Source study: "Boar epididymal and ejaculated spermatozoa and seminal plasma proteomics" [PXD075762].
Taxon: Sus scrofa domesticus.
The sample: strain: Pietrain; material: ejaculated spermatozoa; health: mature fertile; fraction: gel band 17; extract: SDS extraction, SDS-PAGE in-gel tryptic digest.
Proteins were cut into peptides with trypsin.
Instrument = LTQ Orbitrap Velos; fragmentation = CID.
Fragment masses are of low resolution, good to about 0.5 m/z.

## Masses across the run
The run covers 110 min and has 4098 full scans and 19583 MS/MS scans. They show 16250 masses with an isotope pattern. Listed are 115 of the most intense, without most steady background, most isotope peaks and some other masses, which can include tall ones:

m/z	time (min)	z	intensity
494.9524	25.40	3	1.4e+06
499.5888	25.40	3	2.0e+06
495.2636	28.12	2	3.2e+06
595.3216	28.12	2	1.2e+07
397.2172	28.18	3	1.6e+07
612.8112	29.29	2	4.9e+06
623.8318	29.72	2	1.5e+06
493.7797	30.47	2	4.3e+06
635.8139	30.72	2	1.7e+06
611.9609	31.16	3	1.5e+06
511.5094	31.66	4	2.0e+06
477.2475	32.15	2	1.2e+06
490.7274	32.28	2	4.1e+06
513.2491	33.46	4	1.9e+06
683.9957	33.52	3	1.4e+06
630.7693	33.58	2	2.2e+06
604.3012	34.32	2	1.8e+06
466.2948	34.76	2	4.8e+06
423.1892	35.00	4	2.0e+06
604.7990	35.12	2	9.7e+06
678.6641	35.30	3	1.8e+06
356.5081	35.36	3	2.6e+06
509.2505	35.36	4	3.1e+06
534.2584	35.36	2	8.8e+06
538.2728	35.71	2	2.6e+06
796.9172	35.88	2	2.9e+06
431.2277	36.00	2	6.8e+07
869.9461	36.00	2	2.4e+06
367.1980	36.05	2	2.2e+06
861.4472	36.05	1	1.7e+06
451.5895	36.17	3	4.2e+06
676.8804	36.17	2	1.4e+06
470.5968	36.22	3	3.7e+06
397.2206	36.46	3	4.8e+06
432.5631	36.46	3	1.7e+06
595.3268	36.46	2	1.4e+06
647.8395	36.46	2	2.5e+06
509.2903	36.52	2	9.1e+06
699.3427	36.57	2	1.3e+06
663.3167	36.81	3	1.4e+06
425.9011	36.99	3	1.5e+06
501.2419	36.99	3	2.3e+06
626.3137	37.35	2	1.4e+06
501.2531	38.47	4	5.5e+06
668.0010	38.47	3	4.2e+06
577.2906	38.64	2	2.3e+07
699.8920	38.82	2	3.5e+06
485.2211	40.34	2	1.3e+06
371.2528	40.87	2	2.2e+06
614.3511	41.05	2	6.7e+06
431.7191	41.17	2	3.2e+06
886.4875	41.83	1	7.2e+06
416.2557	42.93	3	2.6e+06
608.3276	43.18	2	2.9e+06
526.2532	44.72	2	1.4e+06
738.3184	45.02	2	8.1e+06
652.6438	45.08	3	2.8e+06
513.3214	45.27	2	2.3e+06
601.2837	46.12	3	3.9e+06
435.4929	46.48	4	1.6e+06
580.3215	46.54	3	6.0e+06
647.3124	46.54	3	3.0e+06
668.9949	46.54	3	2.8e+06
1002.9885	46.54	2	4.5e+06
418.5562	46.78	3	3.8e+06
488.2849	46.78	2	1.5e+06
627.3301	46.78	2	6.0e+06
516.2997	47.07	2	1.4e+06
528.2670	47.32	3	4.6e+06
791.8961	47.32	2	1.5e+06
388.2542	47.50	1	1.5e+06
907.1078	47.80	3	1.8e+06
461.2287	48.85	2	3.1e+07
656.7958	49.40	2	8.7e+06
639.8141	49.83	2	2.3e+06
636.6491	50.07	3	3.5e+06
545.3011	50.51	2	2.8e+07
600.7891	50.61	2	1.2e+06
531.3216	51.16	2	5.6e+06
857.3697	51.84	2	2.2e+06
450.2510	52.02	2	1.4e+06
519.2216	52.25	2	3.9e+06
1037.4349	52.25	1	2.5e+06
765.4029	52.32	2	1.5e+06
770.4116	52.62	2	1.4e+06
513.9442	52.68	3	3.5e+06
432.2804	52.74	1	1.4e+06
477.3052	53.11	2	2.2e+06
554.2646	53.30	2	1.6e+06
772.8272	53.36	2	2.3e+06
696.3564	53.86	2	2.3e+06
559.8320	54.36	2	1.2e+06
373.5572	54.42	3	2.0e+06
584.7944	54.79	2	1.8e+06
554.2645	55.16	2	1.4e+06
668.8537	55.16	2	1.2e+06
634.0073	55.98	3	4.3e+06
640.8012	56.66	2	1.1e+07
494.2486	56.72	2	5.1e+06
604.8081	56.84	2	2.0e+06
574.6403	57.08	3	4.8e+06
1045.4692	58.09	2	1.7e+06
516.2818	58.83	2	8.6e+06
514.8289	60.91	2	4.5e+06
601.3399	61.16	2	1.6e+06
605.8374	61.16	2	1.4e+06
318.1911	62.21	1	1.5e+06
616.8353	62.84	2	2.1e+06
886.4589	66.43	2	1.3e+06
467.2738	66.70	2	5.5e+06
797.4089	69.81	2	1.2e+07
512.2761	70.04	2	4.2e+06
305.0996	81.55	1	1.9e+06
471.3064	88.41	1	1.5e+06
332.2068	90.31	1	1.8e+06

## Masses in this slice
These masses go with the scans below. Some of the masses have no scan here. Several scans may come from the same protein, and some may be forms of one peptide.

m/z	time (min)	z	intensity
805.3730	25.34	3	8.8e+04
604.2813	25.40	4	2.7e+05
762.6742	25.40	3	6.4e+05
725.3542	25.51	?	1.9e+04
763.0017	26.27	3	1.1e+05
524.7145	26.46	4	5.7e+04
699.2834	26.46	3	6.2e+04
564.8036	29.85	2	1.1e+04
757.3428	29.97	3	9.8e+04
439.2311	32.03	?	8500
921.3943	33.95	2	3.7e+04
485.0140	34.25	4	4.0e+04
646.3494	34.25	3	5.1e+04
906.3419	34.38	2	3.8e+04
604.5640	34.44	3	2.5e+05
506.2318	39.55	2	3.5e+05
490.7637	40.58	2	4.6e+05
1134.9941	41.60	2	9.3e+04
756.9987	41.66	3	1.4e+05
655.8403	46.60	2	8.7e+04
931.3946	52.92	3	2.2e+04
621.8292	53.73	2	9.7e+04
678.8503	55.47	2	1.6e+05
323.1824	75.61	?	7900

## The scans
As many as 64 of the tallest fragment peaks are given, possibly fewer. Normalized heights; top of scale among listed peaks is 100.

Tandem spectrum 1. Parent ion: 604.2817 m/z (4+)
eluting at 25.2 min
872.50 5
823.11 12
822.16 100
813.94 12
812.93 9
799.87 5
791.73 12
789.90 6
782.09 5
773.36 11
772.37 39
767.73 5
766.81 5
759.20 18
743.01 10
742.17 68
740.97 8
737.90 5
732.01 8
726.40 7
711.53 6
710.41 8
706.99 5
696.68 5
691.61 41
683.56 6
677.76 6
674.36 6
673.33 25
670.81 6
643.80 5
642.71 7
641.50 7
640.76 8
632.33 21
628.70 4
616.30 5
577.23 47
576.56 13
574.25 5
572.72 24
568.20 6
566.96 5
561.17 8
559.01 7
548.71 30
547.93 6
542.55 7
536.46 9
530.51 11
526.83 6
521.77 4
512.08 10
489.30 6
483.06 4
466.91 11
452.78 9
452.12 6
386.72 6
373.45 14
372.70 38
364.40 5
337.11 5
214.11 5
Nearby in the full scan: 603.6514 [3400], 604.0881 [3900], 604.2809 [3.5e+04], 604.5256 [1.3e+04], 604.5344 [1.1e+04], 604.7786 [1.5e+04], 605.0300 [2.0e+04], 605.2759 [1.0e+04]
Annotation: 577.23 is y(9)++ | 640.76 is y(10)++ | 691.61 is y(11)++ | 742.17 is y(12)++ | 822.16 is y(13)++ | 548.71 is y(13)+++ | 616.30 is b(5) | 673.33 is b(6) | 772.37 is b(7) | 466.91 is b(8)++ | 812.93 is y(13)-H2O++ | 674.36 is b(6) isotope | 773.36 is b(7) isotope
Proposed peptides:
- C(cam)LRGEGVC(cam)TTQNSQQC(cam)M(ox)LKK: good
Protein: Acrosomal vesicle protein 1 (ACRV1, D3K5J6)

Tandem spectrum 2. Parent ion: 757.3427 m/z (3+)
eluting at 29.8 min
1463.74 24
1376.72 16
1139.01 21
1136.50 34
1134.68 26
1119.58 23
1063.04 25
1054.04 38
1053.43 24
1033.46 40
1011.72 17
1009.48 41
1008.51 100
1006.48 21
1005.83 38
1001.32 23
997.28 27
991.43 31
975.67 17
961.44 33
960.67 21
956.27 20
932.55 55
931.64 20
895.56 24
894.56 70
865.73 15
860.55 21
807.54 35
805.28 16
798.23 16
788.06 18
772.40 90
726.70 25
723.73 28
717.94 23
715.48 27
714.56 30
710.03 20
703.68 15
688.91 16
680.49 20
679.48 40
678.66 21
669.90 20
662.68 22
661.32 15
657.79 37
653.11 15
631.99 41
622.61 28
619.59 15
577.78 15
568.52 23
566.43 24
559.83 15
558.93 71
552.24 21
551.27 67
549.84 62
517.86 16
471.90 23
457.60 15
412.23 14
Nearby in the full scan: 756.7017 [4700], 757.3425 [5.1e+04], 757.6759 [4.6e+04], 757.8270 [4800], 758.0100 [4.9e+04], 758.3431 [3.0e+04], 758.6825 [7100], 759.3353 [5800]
Relative to scan 1, the neutral mass is about 144.09 Da lighter. The peaks in common include that scan's b(7). Moved by the same mass, divided by the ion's charge: scan 1's y(11)++ to 619.59 (y(10)++ here), y(12)++ to 669.90 (y(11)++ here).
Annotation: 551.27 is y(4) | 679.48 is y(5) | 807.54 is y(6) | 894.56 is y(7) | 1008.51 is y(8) | 1136.50 is y(9) | 619.59 is y(10)++ | 669.90 is y(11)++ | 772.40 is b(7) | 932.55 is b(8) | 1033.46 is b(9) | 1134.68 is b(10) | 631.99 is b(11)++ | 1376.72 is b(12) | 688.91 is b(12)++ | 1463.74 is b(13) | 860.55 is b(15)++ | 1005.83 is b(17)++ | 412.23 is b(3)-H2O | 558.93 is b(10)-H2O++ | 931.64 is b(16)-H2O++ | 552.24 is y(4) isotope | 680.49 is y(5) isotope | 895.56 is y(7) isotope | 1009.48 is y(8) isotope
Proposed peptides:
- C(cam)LRGEGVC(cam)TTQNSQQC(cam)MLK: firm
Protein: Acrosomal vesicle protein 1 (ACRV1, D3K5J6)

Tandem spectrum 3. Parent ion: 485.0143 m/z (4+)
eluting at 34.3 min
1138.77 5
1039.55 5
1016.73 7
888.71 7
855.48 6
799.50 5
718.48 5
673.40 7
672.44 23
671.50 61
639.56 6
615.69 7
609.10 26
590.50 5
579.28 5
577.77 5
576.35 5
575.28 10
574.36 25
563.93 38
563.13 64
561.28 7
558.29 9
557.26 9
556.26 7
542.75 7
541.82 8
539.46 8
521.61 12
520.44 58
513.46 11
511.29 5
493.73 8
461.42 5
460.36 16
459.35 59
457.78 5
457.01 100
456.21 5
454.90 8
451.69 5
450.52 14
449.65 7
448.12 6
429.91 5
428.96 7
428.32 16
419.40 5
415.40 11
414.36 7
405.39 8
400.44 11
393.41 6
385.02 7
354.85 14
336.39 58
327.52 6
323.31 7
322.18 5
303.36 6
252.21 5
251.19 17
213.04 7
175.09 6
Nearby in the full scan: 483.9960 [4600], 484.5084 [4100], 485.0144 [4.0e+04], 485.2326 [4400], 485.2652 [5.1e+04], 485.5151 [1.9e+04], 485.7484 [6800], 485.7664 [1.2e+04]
Annotation: 175.09 is y(1) | 303.36 is y(2) | 459.35 is y(4) | 574.36 is y(5) | 671.50 is y(6) | 336.39 is y(6)++ | 799.50 is y(7) | 400.44 is y(7)++ | 541.82 is y(10)++ | 615.69 is y(11)++ | 563.13 is y(15)+++ | 609.10 is y(16)+++ | 251.19 is b(2) | 322.18 is b(3) | 354.85 is b(6)++ | 855.48 is b(7) | 428.32 is b(7)++ | 1039.55 is b(9) | 520.44 is b(9)++ | 1138.77 is b(10) | 556.26 is y(5)-H2O | 557.26 is y(5)-NH3 or y(15)-H2O+++ | 460.36 is y(4) isotope | 575.28 is y(5) isotope | 672.44 is y(6) isotope
Proposed peptides:
- (ac)-AHAERTFIAVKPDGVQR: firm
Protein: Nucleoside diphosphate kinase B (NME2, Q2EN76)

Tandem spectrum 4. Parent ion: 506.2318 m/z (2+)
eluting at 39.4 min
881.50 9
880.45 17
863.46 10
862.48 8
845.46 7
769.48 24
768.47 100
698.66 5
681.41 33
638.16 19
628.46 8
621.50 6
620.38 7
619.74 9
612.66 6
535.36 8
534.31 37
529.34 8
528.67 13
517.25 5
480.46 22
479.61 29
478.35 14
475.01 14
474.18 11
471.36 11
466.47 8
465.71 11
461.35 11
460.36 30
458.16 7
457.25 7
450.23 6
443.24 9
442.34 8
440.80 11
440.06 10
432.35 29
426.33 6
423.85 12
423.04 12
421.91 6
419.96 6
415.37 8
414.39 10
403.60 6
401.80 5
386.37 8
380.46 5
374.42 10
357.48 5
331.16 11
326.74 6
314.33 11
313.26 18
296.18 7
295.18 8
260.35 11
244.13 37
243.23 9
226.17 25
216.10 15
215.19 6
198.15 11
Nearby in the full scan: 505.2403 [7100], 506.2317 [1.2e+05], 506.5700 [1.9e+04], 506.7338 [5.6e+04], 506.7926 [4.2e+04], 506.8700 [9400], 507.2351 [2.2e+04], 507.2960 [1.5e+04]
Annotation: 260.35 is y(2) | 374.42 is y(3) | 534.31 is y(4) | 681.41 is y(5) | 768.47 is y(6) | 244.13 is b(2) | 331.16 is b(3) | 478.35 is b(4) | 638.16 is b(5) | 880.45 is b(7) | 243.23 is y(2)-NH3 | 517.25 is y(4)-NH3 | 226.17 is b(2)-H2O | 313.26 is b(3)-H2O | 620.38 is b(5)-H2O | 862.48 is b(7)-H2O | 863.46 is b(7)-NH3 | 216.10 is a(2) | 450.23 is a(4) | 535.36 is y(4) isotope | 769.48 is y(6) isotope | 881.50 is b(7) isotope
Proposed peptides:
- N(deam)QSFC(cam)NKI: fair
- NQ(deam)SFC(cam)NKI: speculative
These differ only in where the modification sits.
Protein: Acrosomal vesicle protein 1 (ACRV1, D3K5J6)

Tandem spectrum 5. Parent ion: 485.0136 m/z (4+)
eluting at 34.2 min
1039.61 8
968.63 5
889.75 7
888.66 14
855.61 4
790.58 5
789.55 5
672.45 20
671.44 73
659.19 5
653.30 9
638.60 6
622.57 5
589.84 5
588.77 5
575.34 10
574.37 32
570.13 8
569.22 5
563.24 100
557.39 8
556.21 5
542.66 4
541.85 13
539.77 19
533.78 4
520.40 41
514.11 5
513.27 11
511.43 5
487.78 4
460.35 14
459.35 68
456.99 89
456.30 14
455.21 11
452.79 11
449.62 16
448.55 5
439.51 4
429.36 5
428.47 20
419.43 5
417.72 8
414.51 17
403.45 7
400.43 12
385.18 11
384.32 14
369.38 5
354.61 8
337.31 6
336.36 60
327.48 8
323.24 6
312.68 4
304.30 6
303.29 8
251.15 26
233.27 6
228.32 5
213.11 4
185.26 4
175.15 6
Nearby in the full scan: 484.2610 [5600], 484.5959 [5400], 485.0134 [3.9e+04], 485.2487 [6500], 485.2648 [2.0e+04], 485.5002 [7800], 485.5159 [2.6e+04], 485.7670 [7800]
The same precursor as scan 3 and at about the same time. Shared peaks include scan 3's y(2), y(4), y(5), y(6), y(6)++, y(7)++, y(10)++ and y(15)+++.
Annotation: 175.15 is y(1) | 303.29 is y(2) | 459.35 is y(4) | 574.37 is y(5) | 671.44 is y(6) | 336.36 is y(6)++ | 400.43 is y(7)++ | 541.85 is y(10)++ | 563.24 is y(15)+++ | 251.15 is b(2) | 354.61 is b(6)++ | 855.61 is b(7) | 428.47 is b(7)++ | 968.63 is b(8) | 1039.61 is b(9) | 520.40 is b(9)++ | 570.13 is b(10)++ | 384.32 is y(3)-H2O | 653.30 is y(6)-H2O | 233.27 is b(2)-H2O | 539.77 is y(14)+++ or b(15)-H2O+++ | 460.35 is y(4) isotope | 575.34 is y(5) isotope | 672.45 is y(6) isotope
Proposed peptides:
- (ac)-AHAERTFIAVKPDGVQR: firm
Protein: Nucleoside diphosphate kinase B (NME2, Q2EN76)

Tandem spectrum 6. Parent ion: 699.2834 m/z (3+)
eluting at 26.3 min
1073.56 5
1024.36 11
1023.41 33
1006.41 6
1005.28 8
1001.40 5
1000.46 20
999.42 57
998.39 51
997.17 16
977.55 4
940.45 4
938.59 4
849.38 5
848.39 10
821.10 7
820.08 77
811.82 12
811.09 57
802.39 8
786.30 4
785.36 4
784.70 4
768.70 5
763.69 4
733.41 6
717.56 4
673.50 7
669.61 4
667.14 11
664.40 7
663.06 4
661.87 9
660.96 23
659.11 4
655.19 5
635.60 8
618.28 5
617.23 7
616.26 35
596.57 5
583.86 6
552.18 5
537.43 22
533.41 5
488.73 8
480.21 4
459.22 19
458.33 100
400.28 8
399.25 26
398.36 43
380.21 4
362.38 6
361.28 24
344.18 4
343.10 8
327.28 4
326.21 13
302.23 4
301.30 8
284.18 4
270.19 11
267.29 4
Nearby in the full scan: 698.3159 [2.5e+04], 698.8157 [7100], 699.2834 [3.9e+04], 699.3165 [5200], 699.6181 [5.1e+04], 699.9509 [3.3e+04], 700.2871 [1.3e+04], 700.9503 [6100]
Annotation: 458.33 is y(3) | 733.41 is y(5) | 848.39 is y(6) | 1073.56 is y(8) | 537.43 is y(8)++ | 1023.41 is b(8) | 820.08 is b(13)++ | 267.29 is b(2)-H2O | 811.09 is b(13)-H2O++ | 459.22 is y(3) isotope | 849.38 is y(6) isotope | 1024.36 is b(8) isotope
Proposed peptides:
- QRDC(cam)SSC(cam)EPKDC(cam)DWRP: good
Protein: Thrombospondin type 1 domain containing 8 (A0A8D0T1I1)

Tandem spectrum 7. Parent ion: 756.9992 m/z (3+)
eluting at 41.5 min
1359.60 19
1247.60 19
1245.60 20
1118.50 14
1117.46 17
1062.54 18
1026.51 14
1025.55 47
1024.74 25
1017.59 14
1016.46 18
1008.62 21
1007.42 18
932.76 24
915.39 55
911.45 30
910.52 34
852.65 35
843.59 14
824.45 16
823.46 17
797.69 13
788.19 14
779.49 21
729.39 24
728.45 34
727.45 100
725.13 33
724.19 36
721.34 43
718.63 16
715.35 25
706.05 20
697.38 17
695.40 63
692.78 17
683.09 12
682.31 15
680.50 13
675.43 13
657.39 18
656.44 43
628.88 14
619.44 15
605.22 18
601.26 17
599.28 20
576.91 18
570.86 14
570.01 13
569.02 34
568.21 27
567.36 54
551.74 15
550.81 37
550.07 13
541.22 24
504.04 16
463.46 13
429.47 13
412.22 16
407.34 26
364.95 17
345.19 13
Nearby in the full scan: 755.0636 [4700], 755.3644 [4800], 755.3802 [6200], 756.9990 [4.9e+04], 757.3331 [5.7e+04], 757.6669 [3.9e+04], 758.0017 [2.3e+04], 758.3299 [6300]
Annotation: 407.34 is y(3) | 567.36 is y(4) | 695.40 is y(5) | 823.46 is y(6) | 910.52 is y(7) | 576.91 is y(9)++ | 599.28 is b(5) | 656.44 is b(6) | 915.39 is b(8) | 1016.46 is b(9) | 1117.46 is b(10) | 1245.60 is b(11) | 1359.60 is b(12) | 680.50 is b(12)++ | 724.19 is b(13)++ | 788.19 is b(14)++ | 727.45 is a(7) | 1007.42 is y(17)++ or y(8)-NH3 | 568.21 is y(4) isotope | 657.39 is b(6) isotope | 1017.59 is b(9) isotope | 1118.50 is b(10) isotope
Proposed peptides:
- C(pyrocam)LRGEGVC(cam)TTQNSQQC(cam)M(ox)LK: tentative
Protein: Acrosomal vesicle protein 1 (ACRV1, D3K5J6), if the peptide is right

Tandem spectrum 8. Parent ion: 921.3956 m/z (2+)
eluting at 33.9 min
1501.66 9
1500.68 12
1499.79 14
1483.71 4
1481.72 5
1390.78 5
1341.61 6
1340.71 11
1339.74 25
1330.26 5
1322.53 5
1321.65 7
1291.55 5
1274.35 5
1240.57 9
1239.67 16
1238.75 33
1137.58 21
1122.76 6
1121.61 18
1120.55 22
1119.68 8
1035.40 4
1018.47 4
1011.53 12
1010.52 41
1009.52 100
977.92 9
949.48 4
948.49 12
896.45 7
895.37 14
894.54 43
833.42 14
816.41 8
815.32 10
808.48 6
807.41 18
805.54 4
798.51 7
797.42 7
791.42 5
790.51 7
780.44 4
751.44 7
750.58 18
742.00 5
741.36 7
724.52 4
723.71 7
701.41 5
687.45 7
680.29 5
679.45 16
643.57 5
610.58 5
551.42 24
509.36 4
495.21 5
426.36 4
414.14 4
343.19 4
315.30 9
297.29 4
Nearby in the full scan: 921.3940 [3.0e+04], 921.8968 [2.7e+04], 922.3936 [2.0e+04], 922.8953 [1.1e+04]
Compared with scan 2, the neutral mass is about 428.23 Da lighter. Shared peaks include scan 2's y(4), y(5), y(6) and y(7). Moved by the same mass: that scan's b(12) to 948.49 (b(9) here), b(13) to 1035.40 (b(10) here).
Annotation: 551.42 is y(4) | 679.45 is y(5) | 807.41 is y(6) | 894.54 is y(7) | 1009.52 is y(8) | 1137.58 is y(9) | 1238.75 is y(10) | 1339.74 is y(11) | 1499.79 is y(12) | 750.58 is y(12)++ | 343.19 is b(4) | 833.42 is b(8) | 948.49 is b(9) | 1035.40 is b(10) | 1291.55 is b(12) | 790.51 is y(6)-NH3 | 1119.68 is y(9)-H2O | 1120.55 is y(9)-NH3 | 1321.65 is y(11)-H2O | 1481.72 is y(12)-H2O | 687.45 is b(7)-H2O | 815.32 is b(8)-H2O | 1018.47 is b(10)-NH3 | 315.30 is a(4) | 805.54 is a(8) | 680.29 is y(5) isotope | 808.48 is y(6) isotope | 895.37 is y(7) isotope | 949.48 is b(9) isotope | 1010.52 is y(8) isotope | 1121.61 is y(9)-NH3 isotope | 1239.67 is y(10) isotope | 1322.53 is y(11)-H2O isotope | 1340.71 is y(11) isotope | 1500.68 is y(12) isotope
Proposed peptides:
- GEGVC(cam)TTQN(deam)SQQC(cam)MLK: firm
Protein: Acrosomal vesicle protein 1 (ACRV1, D3K5J6)

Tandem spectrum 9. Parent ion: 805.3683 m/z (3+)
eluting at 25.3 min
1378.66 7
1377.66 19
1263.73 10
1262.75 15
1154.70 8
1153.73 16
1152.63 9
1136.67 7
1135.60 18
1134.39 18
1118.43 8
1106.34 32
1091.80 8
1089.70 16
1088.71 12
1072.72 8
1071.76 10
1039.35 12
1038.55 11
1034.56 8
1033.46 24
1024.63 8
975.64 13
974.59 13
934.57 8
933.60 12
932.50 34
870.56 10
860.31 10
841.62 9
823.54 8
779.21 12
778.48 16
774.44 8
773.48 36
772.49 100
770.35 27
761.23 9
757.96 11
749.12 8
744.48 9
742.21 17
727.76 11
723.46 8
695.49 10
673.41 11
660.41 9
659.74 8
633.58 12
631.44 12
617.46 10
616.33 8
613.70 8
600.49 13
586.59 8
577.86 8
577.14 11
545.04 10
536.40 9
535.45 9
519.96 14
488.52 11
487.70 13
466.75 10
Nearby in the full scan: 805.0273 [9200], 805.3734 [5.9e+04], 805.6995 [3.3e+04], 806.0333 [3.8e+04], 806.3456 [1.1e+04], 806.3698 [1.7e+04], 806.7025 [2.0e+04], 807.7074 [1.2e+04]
The same neutral mass as scan 1, in a different charge state and at about the same time. Shared peaks include that scan's b(5), b(6), b(7), b(8)++, y(9)++ and y(12)++.
Annotation: 535.45 is y(4) | 695.49 is y(5) | 823.54 is y(6) | 1038.55 is y(8) | 519.96 is y(8)++ | 1152.63 is y(9) | 577.14 is y(9)++ | 742.21 is y(12)++ | 600.49 is y(15)+++ | 616.33 is b(5) | 673.41 is b(6) | 772.49 is b(7) | 932.50 is b(8) | 466.75 is b(8)++ | 1033.46 is b(9) | 1262.75 is b(11) | 723.46 is b(13)-H2O++ | 744.48 is a(7) | 773.48 is b(7) isotope | 1034.56 is b(9) isotope | 1263.73 is b(11) isotope
Proposed peptides:
- C(cam)LRGEGVC(cam)TTQNSQQC(cam)M(ox)LKK: good
Protein: Acrosomal vesicle protein 1 (ACRV1, D3K5J6)

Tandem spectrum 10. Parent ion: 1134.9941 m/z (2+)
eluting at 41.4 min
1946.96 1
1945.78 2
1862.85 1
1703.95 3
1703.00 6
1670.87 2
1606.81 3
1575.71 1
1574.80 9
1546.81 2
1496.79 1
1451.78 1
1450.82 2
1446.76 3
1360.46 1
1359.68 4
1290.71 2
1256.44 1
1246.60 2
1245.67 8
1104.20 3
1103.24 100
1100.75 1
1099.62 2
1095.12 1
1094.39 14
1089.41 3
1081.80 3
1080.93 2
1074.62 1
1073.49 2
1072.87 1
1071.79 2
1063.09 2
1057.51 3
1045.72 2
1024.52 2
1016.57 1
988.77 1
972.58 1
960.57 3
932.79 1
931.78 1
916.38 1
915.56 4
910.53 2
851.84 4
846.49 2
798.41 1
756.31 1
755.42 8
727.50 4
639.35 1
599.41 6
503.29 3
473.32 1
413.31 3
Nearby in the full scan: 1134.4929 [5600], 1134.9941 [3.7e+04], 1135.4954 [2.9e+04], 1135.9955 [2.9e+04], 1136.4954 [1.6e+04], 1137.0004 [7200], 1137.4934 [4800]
Annotation: 910.53 is y(7) | 1024.52 is y(8) | 413.31 is b(3) | 599.41 is b(5) | 755.42 is b(7) | 915.56 is b(8) | 1016.57 is b(9) | 1245.67 is b(11) | 1359.68 is b(12) | 1446.76 is b(13) | 1574.80 is b(14) | 1703.00 is b(15) | 1862.85 is b(16) | 1496.79 is y(12)-H2O | 639.35 is b(6)-NH3 | 1099.62 is b(10)-H2O | 727.50 is a(7) | 756.31 is b(7) isotope | 916.38 is b(8) isotope | 1100.75 is b(10)-H2O isotope | 1246.60 is b(11) isotope | 1575.71 is b(14) isotope | 1703.95 is b(15) isotope
Proposed peptides:
- C(pyrocam)LRGEGVC(cam)TTQNSQQC(cam)M(ox)LK: good
Protein: Acrosomal vesicle protein 1 (ACRV1, D3K5J6)

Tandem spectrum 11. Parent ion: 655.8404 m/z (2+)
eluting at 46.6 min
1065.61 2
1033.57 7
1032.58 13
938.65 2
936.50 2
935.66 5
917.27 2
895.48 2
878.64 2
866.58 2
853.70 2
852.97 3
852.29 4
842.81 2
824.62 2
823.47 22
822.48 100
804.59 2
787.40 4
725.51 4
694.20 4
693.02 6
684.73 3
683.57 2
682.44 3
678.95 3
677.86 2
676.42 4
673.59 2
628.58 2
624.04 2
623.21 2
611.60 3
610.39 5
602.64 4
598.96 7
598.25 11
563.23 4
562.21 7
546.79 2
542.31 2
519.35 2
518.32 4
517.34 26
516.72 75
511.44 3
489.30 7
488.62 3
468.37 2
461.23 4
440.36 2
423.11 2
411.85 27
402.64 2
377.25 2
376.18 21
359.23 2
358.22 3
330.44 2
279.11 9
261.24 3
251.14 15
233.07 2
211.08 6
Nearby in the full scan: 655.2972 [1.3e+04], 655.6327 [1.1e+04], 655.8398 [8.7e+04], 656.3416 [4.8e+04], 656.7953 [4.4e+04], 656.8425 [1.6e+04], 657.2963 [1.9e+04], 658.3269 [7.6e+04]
Annotation: -
Proposed peptides: no peptide assigned

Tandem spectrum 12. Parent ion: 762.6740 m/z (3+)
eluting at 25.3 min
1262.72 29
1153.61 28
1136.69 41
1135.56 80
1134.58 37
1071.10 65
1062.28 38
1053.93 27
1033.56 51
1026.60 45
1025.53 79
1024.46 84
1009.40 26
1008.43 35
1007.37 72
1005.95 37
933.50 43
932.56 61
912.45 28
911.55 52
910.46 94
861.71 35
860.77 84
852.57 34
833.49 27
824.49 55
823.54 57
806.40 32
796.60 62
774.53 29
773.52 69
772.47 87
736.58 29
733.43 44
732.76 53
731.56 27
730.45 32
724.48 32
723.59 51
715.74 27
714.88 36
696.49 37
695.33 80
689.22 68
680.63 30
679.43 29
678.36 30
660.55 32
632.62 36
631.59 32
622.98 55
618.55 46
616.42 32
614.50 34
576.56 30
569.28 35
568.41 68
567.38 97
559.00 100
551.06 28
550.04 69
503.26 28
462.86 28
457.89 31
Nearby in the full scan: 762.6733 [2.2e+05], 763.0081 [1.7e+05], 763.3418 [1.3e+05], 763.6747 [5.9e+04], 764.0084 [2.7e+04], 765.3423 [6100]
Compared with scan 2, this peptide measures about 15.99 Da heavier. The peaks in common include that scan's b(7), b(8), b(9), b(10), b(12)++ and b(15)++. Shifted by that mass: that scan's y(4) to 567.38, y(5) to 695.33, y(6) to 823.54, y(7) to 910.46, y(8) to 1024.46.
Annotation: 567.38 is y(4) | 695.33 is y(5) | 823.54 is y(6) | 910.46 is y(7) | 1024.46 is y(8) | 1007.37 is y(17)++ | 616.42 is b(5) | 772.47 is b(7) | 932.56 is b(8) | 1033.56 is b(9) | 1134.58 is b(10) | 1262.72 is b(11) | 689.22 is b(12)++ | 732.76 is b(13)++ | 796.60 is b(14)++ | 860.77 is b(15)++ | 696.49 is y(5) isotope | 911.55 is y(7) isotope | 933.50 is b(8) isotope
Proposed peptides:
- C(cam)LRGEGVC(cam)TTQNSQQC(cam)M(ox)LK: firm
Protein: Acrosomal vesicle protein 1 (ACRV1, D3K5J6)

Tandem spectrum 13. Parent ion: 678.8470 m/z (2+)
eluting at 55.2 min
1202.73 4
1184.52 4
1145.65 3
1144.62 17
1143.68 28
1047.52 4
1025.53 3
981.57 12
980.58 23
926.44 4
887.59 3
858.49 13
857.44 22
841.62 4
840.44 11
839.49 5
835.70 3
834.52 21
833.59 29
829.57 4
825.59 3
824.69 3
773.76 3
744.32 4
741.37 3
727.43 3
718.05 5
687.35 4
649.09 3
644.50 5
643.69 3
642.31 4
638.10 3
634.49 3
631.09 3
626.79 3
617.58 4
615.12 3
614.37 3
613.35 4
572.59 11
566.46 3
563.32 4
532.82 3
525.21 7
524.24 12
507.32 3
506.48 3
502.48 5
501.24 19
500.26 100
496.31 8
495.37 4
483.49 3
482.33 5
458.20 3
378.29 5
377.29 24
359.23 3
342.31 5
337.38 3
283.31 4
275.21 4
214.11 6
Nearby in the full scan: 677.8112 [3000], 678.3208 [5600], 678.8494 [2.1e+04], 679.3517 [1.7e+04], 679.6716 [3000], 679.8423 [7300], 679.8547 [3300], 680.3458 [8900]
Annotation: 275.21 is y(3) | 500.26 is y(5) | 613.35 is y(6) | 833.59 is y(8) | 980.58 is y(9) | 1143.68 is y(10) | 572.59 is y(10)++ | 214.11 is b(2) | 377.29 is b(3) | 524.24 is b(4) | 687.35 is b(5) | 744.32 is b(6) | 857.44 is b(7) | 482.33 is y(5)-H2O | 359.23 is b(3)-H2O | 507.32 is b(4)-NH3 | 727.43 is b(6)-NH3 | 839.49 is b(7)-H2O | 840.44 is b(7)-NH3 | 496.31 is a(4) | 378.29 is b(3) isotope | 501.24 is y(5) isotope | 841.62 is b(7)-NH3 isotope | 858.49 is b(7) isotope | 981.57 is y(9) isotope | 1144.62 is y(10) isotope
Proposed peptides:
- NVYFYGIPQGAK: good
Protein: Carbohydrate-binding protein AQN-3 (P24020) (or a close relative)

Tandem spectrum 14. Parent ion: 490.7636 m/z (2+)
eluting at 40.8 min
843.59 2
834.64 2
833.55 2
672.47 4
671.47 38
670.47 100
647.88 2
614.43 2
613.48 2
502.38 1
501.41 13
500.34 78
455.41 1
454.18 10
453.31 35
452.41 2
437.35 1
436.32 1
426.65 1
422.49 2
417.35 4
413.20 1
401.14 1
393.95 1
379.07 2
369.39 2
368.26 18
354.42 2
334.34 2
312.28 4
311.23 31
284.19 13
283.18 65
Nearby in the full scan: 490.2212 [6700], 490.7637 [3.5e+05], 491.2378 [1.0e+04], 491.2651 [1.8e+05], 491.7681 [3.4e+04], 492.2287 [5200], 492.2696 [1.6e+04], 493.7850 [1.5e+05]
Compared with scan 13, this peptide measures about 376.17 Da lighter. The peaks in common include that scan's y(5), y(6) and y(8). Moved by the same mass: scan 13's b(5) to 311.23 (b(2) here), b(6) to 368.26 (b(3) here).
Annotation: 500.34 is y(5) | 613.48 is y(6) | 670.47 is y(7) | 833.55 is y(8) | 417.35 is y(8)++ | 311.23 is b(2) | 368.26 is b(3) | 283.18 is a(2) | 369.39 is b(3) isotope | 501.41 is y(5) isotope | 671.47 is y(7) isotope
Proposed peptides:
- FYGIPQGAK: firm
Protein: Carbohydrate-binding protein AQN-3 (P24020) (or a close relative)

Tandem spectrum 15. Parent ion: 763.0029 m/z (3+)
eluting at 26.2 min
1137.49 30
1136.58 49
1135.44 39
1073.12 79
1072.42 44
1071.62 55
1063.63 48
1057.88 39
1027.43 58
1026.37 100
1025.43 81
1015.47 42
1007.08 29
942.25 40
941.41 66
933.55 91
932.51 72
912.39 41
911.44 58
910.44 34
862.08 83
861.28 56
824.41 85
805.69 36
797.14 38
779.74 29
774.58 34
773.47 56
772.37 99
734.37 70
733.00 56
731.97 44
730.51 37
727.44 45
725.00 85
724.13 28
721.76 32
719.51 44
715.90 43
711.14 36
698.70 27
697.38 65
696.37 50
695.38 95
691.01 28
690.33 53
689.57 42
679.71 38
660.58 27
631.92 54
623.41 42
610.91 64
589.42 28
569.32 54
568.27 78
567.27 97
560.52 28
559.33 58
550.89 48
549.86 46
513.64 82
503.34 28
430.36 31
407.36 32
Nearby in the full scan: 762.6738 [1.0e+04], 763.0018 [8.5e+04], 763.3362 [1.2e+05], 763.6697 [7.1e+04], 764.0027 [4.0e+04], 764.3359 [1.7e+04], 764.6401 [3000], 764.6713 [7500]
Annotation: 407.36 is y(3) | 567.27 is y(4) | 695.38 is y(5) | 824.41 is y(6) | 911.44 is y(7) | 1025.43 is y(8) | 772.37 is b(7) | 932.51 is b(8) | 631.92 is b(11)++ | 797.14 is b(14)++ | 724.13 is b(13)-NH3++ | 696.37 is y(5) isotope | 773.47 is b(7) isotope | 912.39 is y(7) isotope
Proposed peptides:
- C(cam)LRGEGVC(cam)TTQNSQ(deam)QC(cam)M(ox)LK: tentative
- C(cam)LRGEGVC(cam)TTQNSQQ(deam)C(cam)M(ox)LK: speculative
- C(cam)LRGEGVC(cam)TTQN(deam)SQQC(cam)M(ox)LK: speculative
These differ only in where the modification sits.
Protein: Acrosomal vesicle protein 1 (ACRV1, D3K5J6)

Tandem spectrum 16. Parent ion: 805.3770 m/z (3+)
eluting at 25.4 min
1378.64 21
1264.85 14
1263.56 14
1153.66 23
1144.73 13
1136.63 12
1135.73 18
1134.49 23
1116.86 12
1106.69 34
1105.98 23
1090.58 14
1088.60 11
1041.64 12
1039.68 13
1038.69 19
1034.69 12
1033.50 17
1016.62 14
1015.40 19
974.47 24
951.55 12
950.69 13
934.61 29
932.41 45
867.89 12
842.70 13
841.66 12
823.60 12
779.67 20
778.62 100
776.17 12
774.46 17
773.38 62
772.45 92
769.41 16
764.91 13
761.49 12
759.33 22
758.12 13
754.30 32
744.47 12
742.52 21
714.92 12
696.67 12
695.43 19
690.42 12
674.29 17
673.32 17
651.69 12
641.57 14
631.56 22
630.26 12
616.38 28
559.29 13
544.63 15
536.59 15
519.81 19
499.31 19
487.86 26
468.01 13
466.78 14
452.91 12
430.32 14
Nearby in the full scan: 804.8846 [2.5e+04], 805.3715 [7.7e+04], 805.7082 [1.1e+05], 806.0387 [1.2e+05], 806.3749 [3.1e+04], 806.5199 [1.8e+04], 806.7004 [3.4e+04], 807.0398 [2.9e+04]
Same neutral mass as scan 1, at another charge and at about the same time. The peaks in common include that scan's b(5), b(6), b(7) and b(8)++.
Annotation: 695.43 is y(5) | 823.60 is y(6) | 951.55 is y(7) | 1038.69 is y(8) | 519.81 is y(8)++ | 430.32 is b(3) | 616.38 is b(5) | 673.32 is b(6) | 772.45 is b(7) | 932.41 is b(8) | 466.78 is b(8)++ | 1033.50 is b(9) | 744.47 is a(7) | 1134.49 is b(10) or b(19)++ | 1034.69 is b(9) isotope | 1039.68 is y(8) isotope
Proposed peptides:
- C(cam)LRGEGVC(cam)TTQNSQQC(cam)M(ox)LKK: good
Protein: Acrosomal vesicle protein 1 (ACRV1, D3K5J6)

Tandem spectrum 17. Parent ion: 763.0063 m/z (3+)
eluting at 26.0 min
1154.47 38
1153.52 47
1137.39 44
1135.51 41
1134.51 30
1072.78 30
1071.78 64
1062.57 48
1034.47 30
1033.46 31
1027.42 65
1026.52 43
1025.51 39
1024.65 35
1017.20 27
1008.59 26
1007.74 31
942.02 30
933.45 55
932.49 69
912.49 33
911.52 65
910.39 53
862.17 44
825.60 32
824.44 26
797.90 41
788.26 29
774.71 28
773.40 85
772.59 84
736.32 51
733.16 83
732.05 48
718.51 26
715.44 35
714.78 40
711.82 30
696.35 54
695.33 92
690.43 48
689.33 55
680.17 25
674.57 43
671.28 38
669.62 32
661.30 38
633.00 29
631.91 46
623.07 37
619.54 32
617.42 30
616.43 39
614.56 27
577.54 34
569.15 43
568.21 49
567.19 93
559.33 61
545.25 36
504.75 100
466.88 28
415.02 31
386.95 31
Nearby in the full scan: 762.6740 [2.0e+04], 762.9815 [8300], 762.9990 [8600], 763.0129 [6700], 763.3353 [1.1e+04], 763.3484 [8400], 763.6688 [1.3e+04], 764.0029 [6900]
Annotation: 567.19 is y(4) | 695.33 is y(5) | 910.39 is y(7) | 1025.51 is y(8) | 1153.52 is y(9) | 577.54 is y(9)++ | 1007.74 is y(17)++ | 616.43 is b(5) | 386.95 is b(7)++ | 932.49 is b(8) | 466.88 is b(8)++ | 1033.46 is b(9) | 1134.51 is b(10) | 631.91 is b(11)++ | 689.33 is b(12)++ | 733.16 is b(13)++ | 680.17 is b(12)-H2O++ | 788.26 is b(14)-H2O++ or b(14)-NH3++ | 696.35 is y(5) isotope | 1154.47 is y(9) isotope
Proposed peptides:
- C(cam)LRGEGVC(cam)TTQN(deam)SQQC(cam)M(ox)LK: speculative
- C(cam)LRGEGVC(cam)TTQNSQ(deam)QC(cam)M(ox)LK: speculative
- C(cam)LRGEGVC(cam)TTQNSQQ(deam)C(cam)M(ox)LK: speculative
- C(cam)LRGEGVC(cam)TTQNSQQC(cam)M(ox)LK at M+1: speculative
Protein: Acrosomal vesicle protein 1 (ACRV1, D3K5J6)

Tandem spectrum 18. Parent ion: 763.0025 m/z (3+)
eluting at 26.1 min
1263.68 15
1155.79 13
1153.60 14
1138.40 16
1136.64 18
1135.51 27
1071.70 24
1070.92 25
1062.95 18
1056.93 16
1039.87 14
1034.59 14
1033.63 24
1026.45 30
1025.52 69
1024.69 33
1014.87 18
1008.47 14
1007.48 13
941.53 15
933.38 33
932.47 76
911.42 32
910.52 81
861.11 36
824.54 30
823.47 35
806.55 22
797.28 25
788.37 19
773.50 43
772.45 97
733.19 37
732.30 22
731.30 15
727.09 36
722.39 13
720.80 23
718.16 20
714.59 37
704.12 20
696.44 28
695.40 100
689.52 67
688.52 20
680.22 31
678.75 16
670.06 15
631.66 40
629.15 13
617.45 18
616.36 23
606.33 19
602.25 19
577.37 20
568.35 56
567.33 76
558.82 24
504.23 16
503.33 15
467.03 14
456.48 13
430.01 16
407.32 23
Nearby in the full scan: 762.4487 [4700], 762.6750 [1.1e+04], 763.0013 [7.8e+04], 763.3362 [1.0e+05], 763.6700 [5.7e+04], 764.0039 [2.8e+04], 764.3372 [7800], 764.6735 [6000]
Against scan 12, the neutral mass is about 0.99 Da heavier. Shared peaks include scan 12's b(9), b(12)++, b(13)++, b(15)++, y(4), y(5), y(6) and y(7).
Annotation: 407.32 is y(3) | 567.33 is y(4) | 695.40 is y(5) | 823.47 is y(6) | 910.52 is y(7) | 1025.52 is y(8) | 1153.60 is y(9) | 577.37 is y(9)++ | 616.36 is b(5) | 772.45 is b(7) | 932.47 is b(8) | 467.03 is b(8)++ | 1033.63 is b(9) | 631.66 is b(11)++ | 689.52 is b(12)++ | 733.19 is b(13)++ | 861.11 is b(15)++ | 1070.92 is b(18)++ | 1008.47 is y(8)-NH3 | 1135.51 is y(9)-H2O | 558.82 is b(10)-H2O++ | 1007.48 is y(17)++ or y(8)-H2O | 696.44 is y(5) isotope | 773.50 is b(7) isotope | 911.42 is y(7) isotope | 933.38 is b(8) isotope | 1026.45 is y(8) isotope | 1034.59 is b(9) isotope | 1136.64 is y(9)-H2O isotope
Proposed peptides:
- C(cam)LRGEGVC(cam)TTQN(deam)SQQC(cam)M(ox)LK: fair
- C(cam)LRGEGVC(cam)TTQNSQ(deam)QC(cam)M(ox)LK: speculative
- C(cam)LRGEGVC(cam)TTQNSQQ(deam)C(cam)M(ox)LK: speculative
These differ only in where the modification sits.
Protein: Acrosomal vesicle protein 1 (ACRV1, D3K5J6)

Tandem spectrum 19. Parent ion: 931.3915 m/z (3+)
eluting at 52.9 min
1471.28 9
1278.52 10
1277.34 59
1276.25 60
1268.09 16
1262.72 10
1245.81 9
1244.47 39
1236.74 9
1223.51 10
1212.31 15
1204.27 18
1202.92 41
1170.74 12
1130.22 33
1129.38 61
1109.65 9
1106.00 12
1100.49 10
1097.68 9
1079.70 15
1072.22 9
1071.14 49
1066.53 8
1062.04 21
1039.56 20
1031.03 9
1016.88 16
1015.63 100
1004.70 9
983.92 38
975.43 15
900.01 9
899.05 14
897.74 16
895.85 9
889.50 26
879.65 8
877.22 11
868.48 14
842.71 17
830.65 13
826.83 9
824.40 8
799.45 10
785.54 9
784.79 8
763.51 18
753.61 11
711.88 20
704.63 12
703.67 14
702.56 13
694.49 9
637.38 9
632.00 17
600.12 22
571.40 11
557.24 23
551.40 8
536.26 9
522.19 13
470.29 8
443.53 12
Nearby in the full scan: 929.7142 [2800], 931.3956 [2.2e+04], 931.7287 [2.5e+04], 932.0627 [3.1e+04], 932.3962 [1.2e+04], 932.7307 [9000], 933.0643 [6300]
Annotation: 470.29 is y(4) | 557.24 is y(5) | 703.67 is y(12)++ | 785.54 is y(13)++ | 842.71 is y(14)++ | 1015.63 is y(17)++ | 1079.70 is y(18)++ | 1129.38 is y(19)++ | 1202.92 is y(20)++ | 1276.25 is y(21)++ | 536.26 is b(4) | 763.51 is b(6) | 1223.51 is b(10) | 799.45 is y(7)-H2O | 1109.65 is b(18)-H2O++ or b(9)
Proposed peptides:
- LQFM(ox)VQGC(cam)ENM(diox)C(cam)PSMNLFSHGTR: tentative
- LQFM(ox)VQGC(cam)ENMC(cam)PSM(diox)NLFSHGTR: speculative
These differ only in where the modification sits.
Protein: Acrosomal vesicle protein 1 (ACRV1, D3K5J6)

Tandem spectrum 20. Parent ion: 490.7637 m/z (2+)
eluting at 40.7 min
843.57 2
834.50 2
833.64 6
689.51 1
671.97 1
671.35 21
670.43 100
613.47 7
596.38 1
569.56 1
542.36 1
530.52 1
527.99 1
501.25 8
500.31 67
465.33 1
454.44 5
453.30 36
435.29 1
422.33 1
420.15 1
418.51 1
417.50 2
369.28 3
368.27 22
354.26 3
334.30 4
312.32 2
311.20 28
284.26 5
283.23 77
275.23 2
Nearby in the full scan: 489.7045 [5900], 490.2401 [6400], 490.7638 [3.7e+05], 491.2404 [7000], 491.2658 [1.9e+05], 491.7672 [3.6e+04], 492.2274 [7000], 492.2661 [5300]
Same precursor as scan 14 and at about the same time. The peaks in common include scan 14's b(2), b(3), y(5), y(6), y(7) and y(8).
Annotation: 275.23 is y(3) | 500.31 is y(5) | 613.47 is y(6) | 670.43 is y(7) | 833.64 is y(8) | 311.20 is b(2) | 368.27 is b(3) | 834.50 is b(8) | 283.23 is a(2) | 453.30 is a(4) | 369.28 is b(3) isotope | 501.25 is y(5) isotope | 671.35 is y(7) isotope
Proposed peptides:
- FYGIPQGAK: firm
Protein: Carbohydrate-binding protein AQN-3 (P24020) (or a close relative)

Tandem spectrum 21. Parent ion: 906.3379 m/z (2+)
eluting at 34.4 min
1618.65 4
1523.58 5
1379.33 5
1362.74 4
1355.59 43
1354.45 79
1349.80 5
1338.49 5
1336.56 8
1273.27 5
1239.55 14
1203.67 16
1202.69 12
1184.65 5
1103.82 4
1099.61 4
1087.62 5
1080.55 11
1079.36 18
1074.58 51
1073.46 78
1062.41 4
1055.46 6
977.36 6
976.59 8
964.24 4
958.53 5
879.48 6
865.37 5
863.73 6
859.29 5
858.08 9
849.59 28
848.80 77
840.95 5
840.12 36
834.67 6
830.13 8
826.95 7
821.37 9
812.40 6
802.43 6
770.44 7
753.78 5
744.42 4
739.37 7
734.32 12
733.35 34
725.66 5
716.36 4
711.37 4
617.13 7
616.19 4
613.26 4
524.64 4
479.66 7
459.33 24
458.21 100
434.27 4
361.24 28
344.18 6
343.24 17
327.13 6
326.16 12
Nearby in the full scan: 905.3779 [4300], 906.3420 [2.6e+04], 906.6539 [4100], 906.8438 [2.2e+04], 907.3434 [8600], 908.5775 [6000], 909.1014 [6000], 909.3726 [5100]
Compared with scan 6, this peptide measures about 284.17 Da lighter. The peaks in common include that scan's y(3), y(5) and y(8). Moved by the same mass: that scan's b(8) to 739.37 (b(6) here).
Annotation: 458.21 is y(3) | 733.35 is y(5) | 976.59 is y(7) | 1073.46 is y(8) | 1202.69 is y(9) | 1362.74 is y(10) | 739.37 is b(6) | 964.24 is b(8) | 1079.36 is b(9) | 1239.55 is b(10) | 1354.45 is b(11) | 958.53 is y(7)-H2O | 1055.46 is y(8)-H2O | 1184.65 is y(9)-H2O | 1062.41 is b(9)-NH3 | 1336.56 is b(11)-H2O | 1523.58 is b(12)-NH3 | 711.37 is a(6) | 840.12 is y(13)-H2O++ or b(13)-H2O++ | 848.80 is y(13)++ or b(13)++ | 459.33 is y(3) isotope | 734.32 is y(5) isotope | 1074.58 is y(8) isotope | 1080.55 is b(9) isotope | 1355.59 is b(11) isotope
Proposed peptides:
- DC(cam)SSC(cam)EPKDC(cam)DWRP: good
Protein: Thrombospondin type 1 domain containing 8 (A0A8D0T1I1)

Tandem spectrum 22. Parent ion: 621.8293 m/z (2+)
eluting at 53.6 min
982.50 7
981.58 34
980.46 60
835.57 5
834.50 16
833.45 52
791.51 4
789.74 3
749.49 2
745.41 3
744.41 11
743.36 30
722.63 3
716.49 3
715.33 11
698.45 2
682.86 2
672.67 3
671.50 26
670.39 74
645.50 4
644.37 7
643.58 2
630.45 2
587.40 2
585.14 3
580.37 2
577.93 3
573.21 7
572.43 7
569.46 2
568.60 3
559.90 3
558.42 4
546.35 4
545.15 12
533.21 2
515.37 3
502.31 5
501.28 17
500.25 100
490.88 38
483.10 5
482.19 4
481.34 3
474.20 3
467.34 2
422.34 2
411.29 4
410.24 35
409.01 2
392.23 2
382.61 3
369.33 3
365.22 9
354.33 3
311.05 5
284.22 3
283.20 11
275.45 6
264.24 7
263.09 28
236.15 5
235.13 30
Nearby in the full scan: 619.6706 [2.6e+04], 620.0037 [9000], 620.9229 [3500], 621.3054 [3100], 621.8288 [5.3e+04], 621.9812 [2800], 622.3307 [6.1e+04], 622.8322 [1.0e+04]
Relative to scan 13, the neutral mass is about 114.04 Da lighter. The peaks in common include that scan's y(5), y(8) and y(9). Moved by the same mass: that scan's b(3) to 263.09 (b(2) here), b(4) to 410.24 (b(3) here), b(7) to 743.36 (b(6) here).
Annotation: 500.25 is y(5) | 670.39 is y(7) | 833.45 is y(8) | 980.46 is y(9) | 490.88 is y(9)++ | 263.09 is b(2) | 410.24 is b(3) | 743.36 is b(6) | 392.23 is b(3)-H2O | 235.13 is a(2) | 545.15 is a(4) | 715.33 is a(6) | 411.29 is b(3) isotope | 501.28 is y(5) isotope | 671.50 is y(7) isotope | 744.41 is b(6) isotope | 834.50 is y(8) isotope | 981.58 is y(9) isotope
Proposed peptides:
- VYFYGIPQGAK: firm
Protein: Carbohydrate-binding protein AQN-3 (P24020) (or a close relative)

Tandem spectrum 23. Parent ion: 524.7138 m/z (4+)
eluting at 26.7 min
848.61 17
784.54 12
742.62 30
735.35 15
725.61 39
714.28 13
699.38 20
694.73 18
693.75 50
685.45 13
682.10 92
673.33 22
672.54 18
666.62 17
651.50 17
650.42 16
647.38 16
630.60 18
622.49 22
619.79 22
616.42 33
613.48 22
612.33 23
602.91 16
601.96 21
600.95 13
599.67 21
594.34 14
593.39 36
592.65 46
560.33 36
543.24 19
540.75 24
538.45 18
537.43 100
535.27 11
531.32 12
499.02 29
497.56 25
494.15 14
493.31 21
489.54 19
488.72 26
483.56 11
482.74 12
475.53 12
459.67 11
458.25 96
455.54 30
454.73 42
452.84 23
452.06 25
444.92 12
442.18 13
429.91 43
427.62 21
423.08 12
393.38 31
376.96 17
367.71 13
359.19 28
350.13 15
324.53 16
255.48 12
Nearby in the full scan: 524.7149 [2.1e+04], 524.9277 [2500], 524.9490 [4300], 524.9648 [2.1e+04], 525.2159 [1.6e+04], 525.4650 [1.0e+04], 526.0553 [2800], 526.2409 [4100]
Annotation: 458.25 is y(3) | 537.43 is y(8)++ | 601.96 is y(9)++ | 725.61 is y(11)++ | 560.33 is b(4) | 647.38 is b(5) | 543.24 is b(4)-NH3 | 682.10 is y(10)++ or b(11)++
Proposed peptides:
- QRDC(cam)SSC(cam)EPKDC(cam)DWRP: firm
Protein: Thrombospondin type 1 domain containing 8 (A0A8D0T1I1)

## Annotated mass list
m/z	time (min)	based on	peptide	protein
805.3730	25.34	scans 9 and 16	C(cam)LRGEGVC(cam)TTQNSQQC(cam)M(ox)LKK	ACRV1
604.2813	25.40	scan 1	C(cam)LRGEGVC(cam)TTQNSQQC(cam)M(ox)LKK	ACRV1
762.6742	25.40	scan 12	C(cam)LRGEGVC(cam)TTQNSQQC(cam)M(ox)LK	ACRV1
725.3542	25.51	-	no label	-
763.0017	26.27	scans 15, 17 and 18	C(cam)LRGEGVC(cam)TTQN(deam)SQQC(cam)M(ox)LK (site uncertain)	ACRV1
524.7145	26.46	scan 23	QRDC(cam)SSC(cam)EPKDC(cam)DWRP	Thrombospondin type 1 domain containing 8 (A0A8D0T1I1)
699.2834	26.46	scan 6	QRDC(cam)SSC(cam)EPKDC(cam)DWRP	Thrombospondin type 1 domain containing 8 (A0A8D0T1I1)
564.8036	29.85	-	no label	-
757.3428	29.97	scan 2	C(cam)LRGEGVC(cam)TTQNSQQC(cam)MLK	ACRV1
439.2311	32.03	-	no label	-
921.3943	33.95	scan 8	GEGVC(cam)TTQN(deam)SQQC(cam)MLK	ACRV1
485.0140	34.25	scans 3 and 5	(ac)-AHAERTFIAVKPDGVQR	NME2
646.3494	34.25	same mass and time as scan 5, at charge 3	(ac)-AHAERTFIAVKPDGVQR	NME2
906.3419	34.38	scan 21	DC(cam)SSC(cam)EPKDC(cam)DWRP	Thrombospondin type 1 domain containing 8 (A0A8D0T1I1)
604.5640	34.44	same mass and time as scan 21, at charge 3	DC(cam)SSC(cam)EPKDC(cam)DWRP	Thrombospondin type 1 domain containing 8 (A0A8D0T1I1)
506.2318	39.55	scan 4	N(deam)QSFC(cam)NKI (site uncertain)	ACRV1
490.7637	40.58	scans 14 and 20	FYGIPQGAK	Carbohydrate-binding protein AQN-3 (P24020) (or a close relative)
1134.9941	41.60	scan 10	C(pyrocam)LRGEGVC(cam)TTQNSQQC(cam)M(ox)LK	ACRV1
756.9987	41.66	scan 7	C(pyrocam)LRGEGVC(cam)TTQNSQQC(cam)M(ox)LK (uncertain)	ACRV1, if the peptide is right
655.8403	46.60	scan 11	no label	-
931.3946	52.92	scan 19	LQFM(ox)VQGC(cam)ENM(diox)C(cam)PSMNLFSHGTR (site uncertain)	ACRV1
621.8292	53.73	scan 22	VYFYGIPQGAK	Carbohydrate-binding protein AQN-3 (P24020) (or a close relative)
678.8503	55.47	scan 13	NVYFYGIPQGAK	Carbohydrate-binding protein AQN-3 (P24020) (or a close relative)
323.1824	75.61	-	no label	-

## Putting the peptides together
- Scans 1, 2, 4, 8, 9, 10, 12, 15, 16, 17, 18 and 19: 5 peptides of Acrosomal vesicle protein 1 (ACRV1, D3K5J6). These scans cover residues 209-228, 235-257 and 265-272 of its 272 residues. Scan 7 may belong here too.
- Scans 6, 21 and 23: 2 peptides of Thrombospondin type 1 domain containing 8 (A0A8D0T1I1). These scans cover residues 101-116 of its 116 residues.
- Scans 13, 14, 20 and 22: 3 peptides of Carbohydrate-binding protein AQN-3 (P24020). These scans cover residues 104-115 of its 116 residues. Each could also come from a close relative.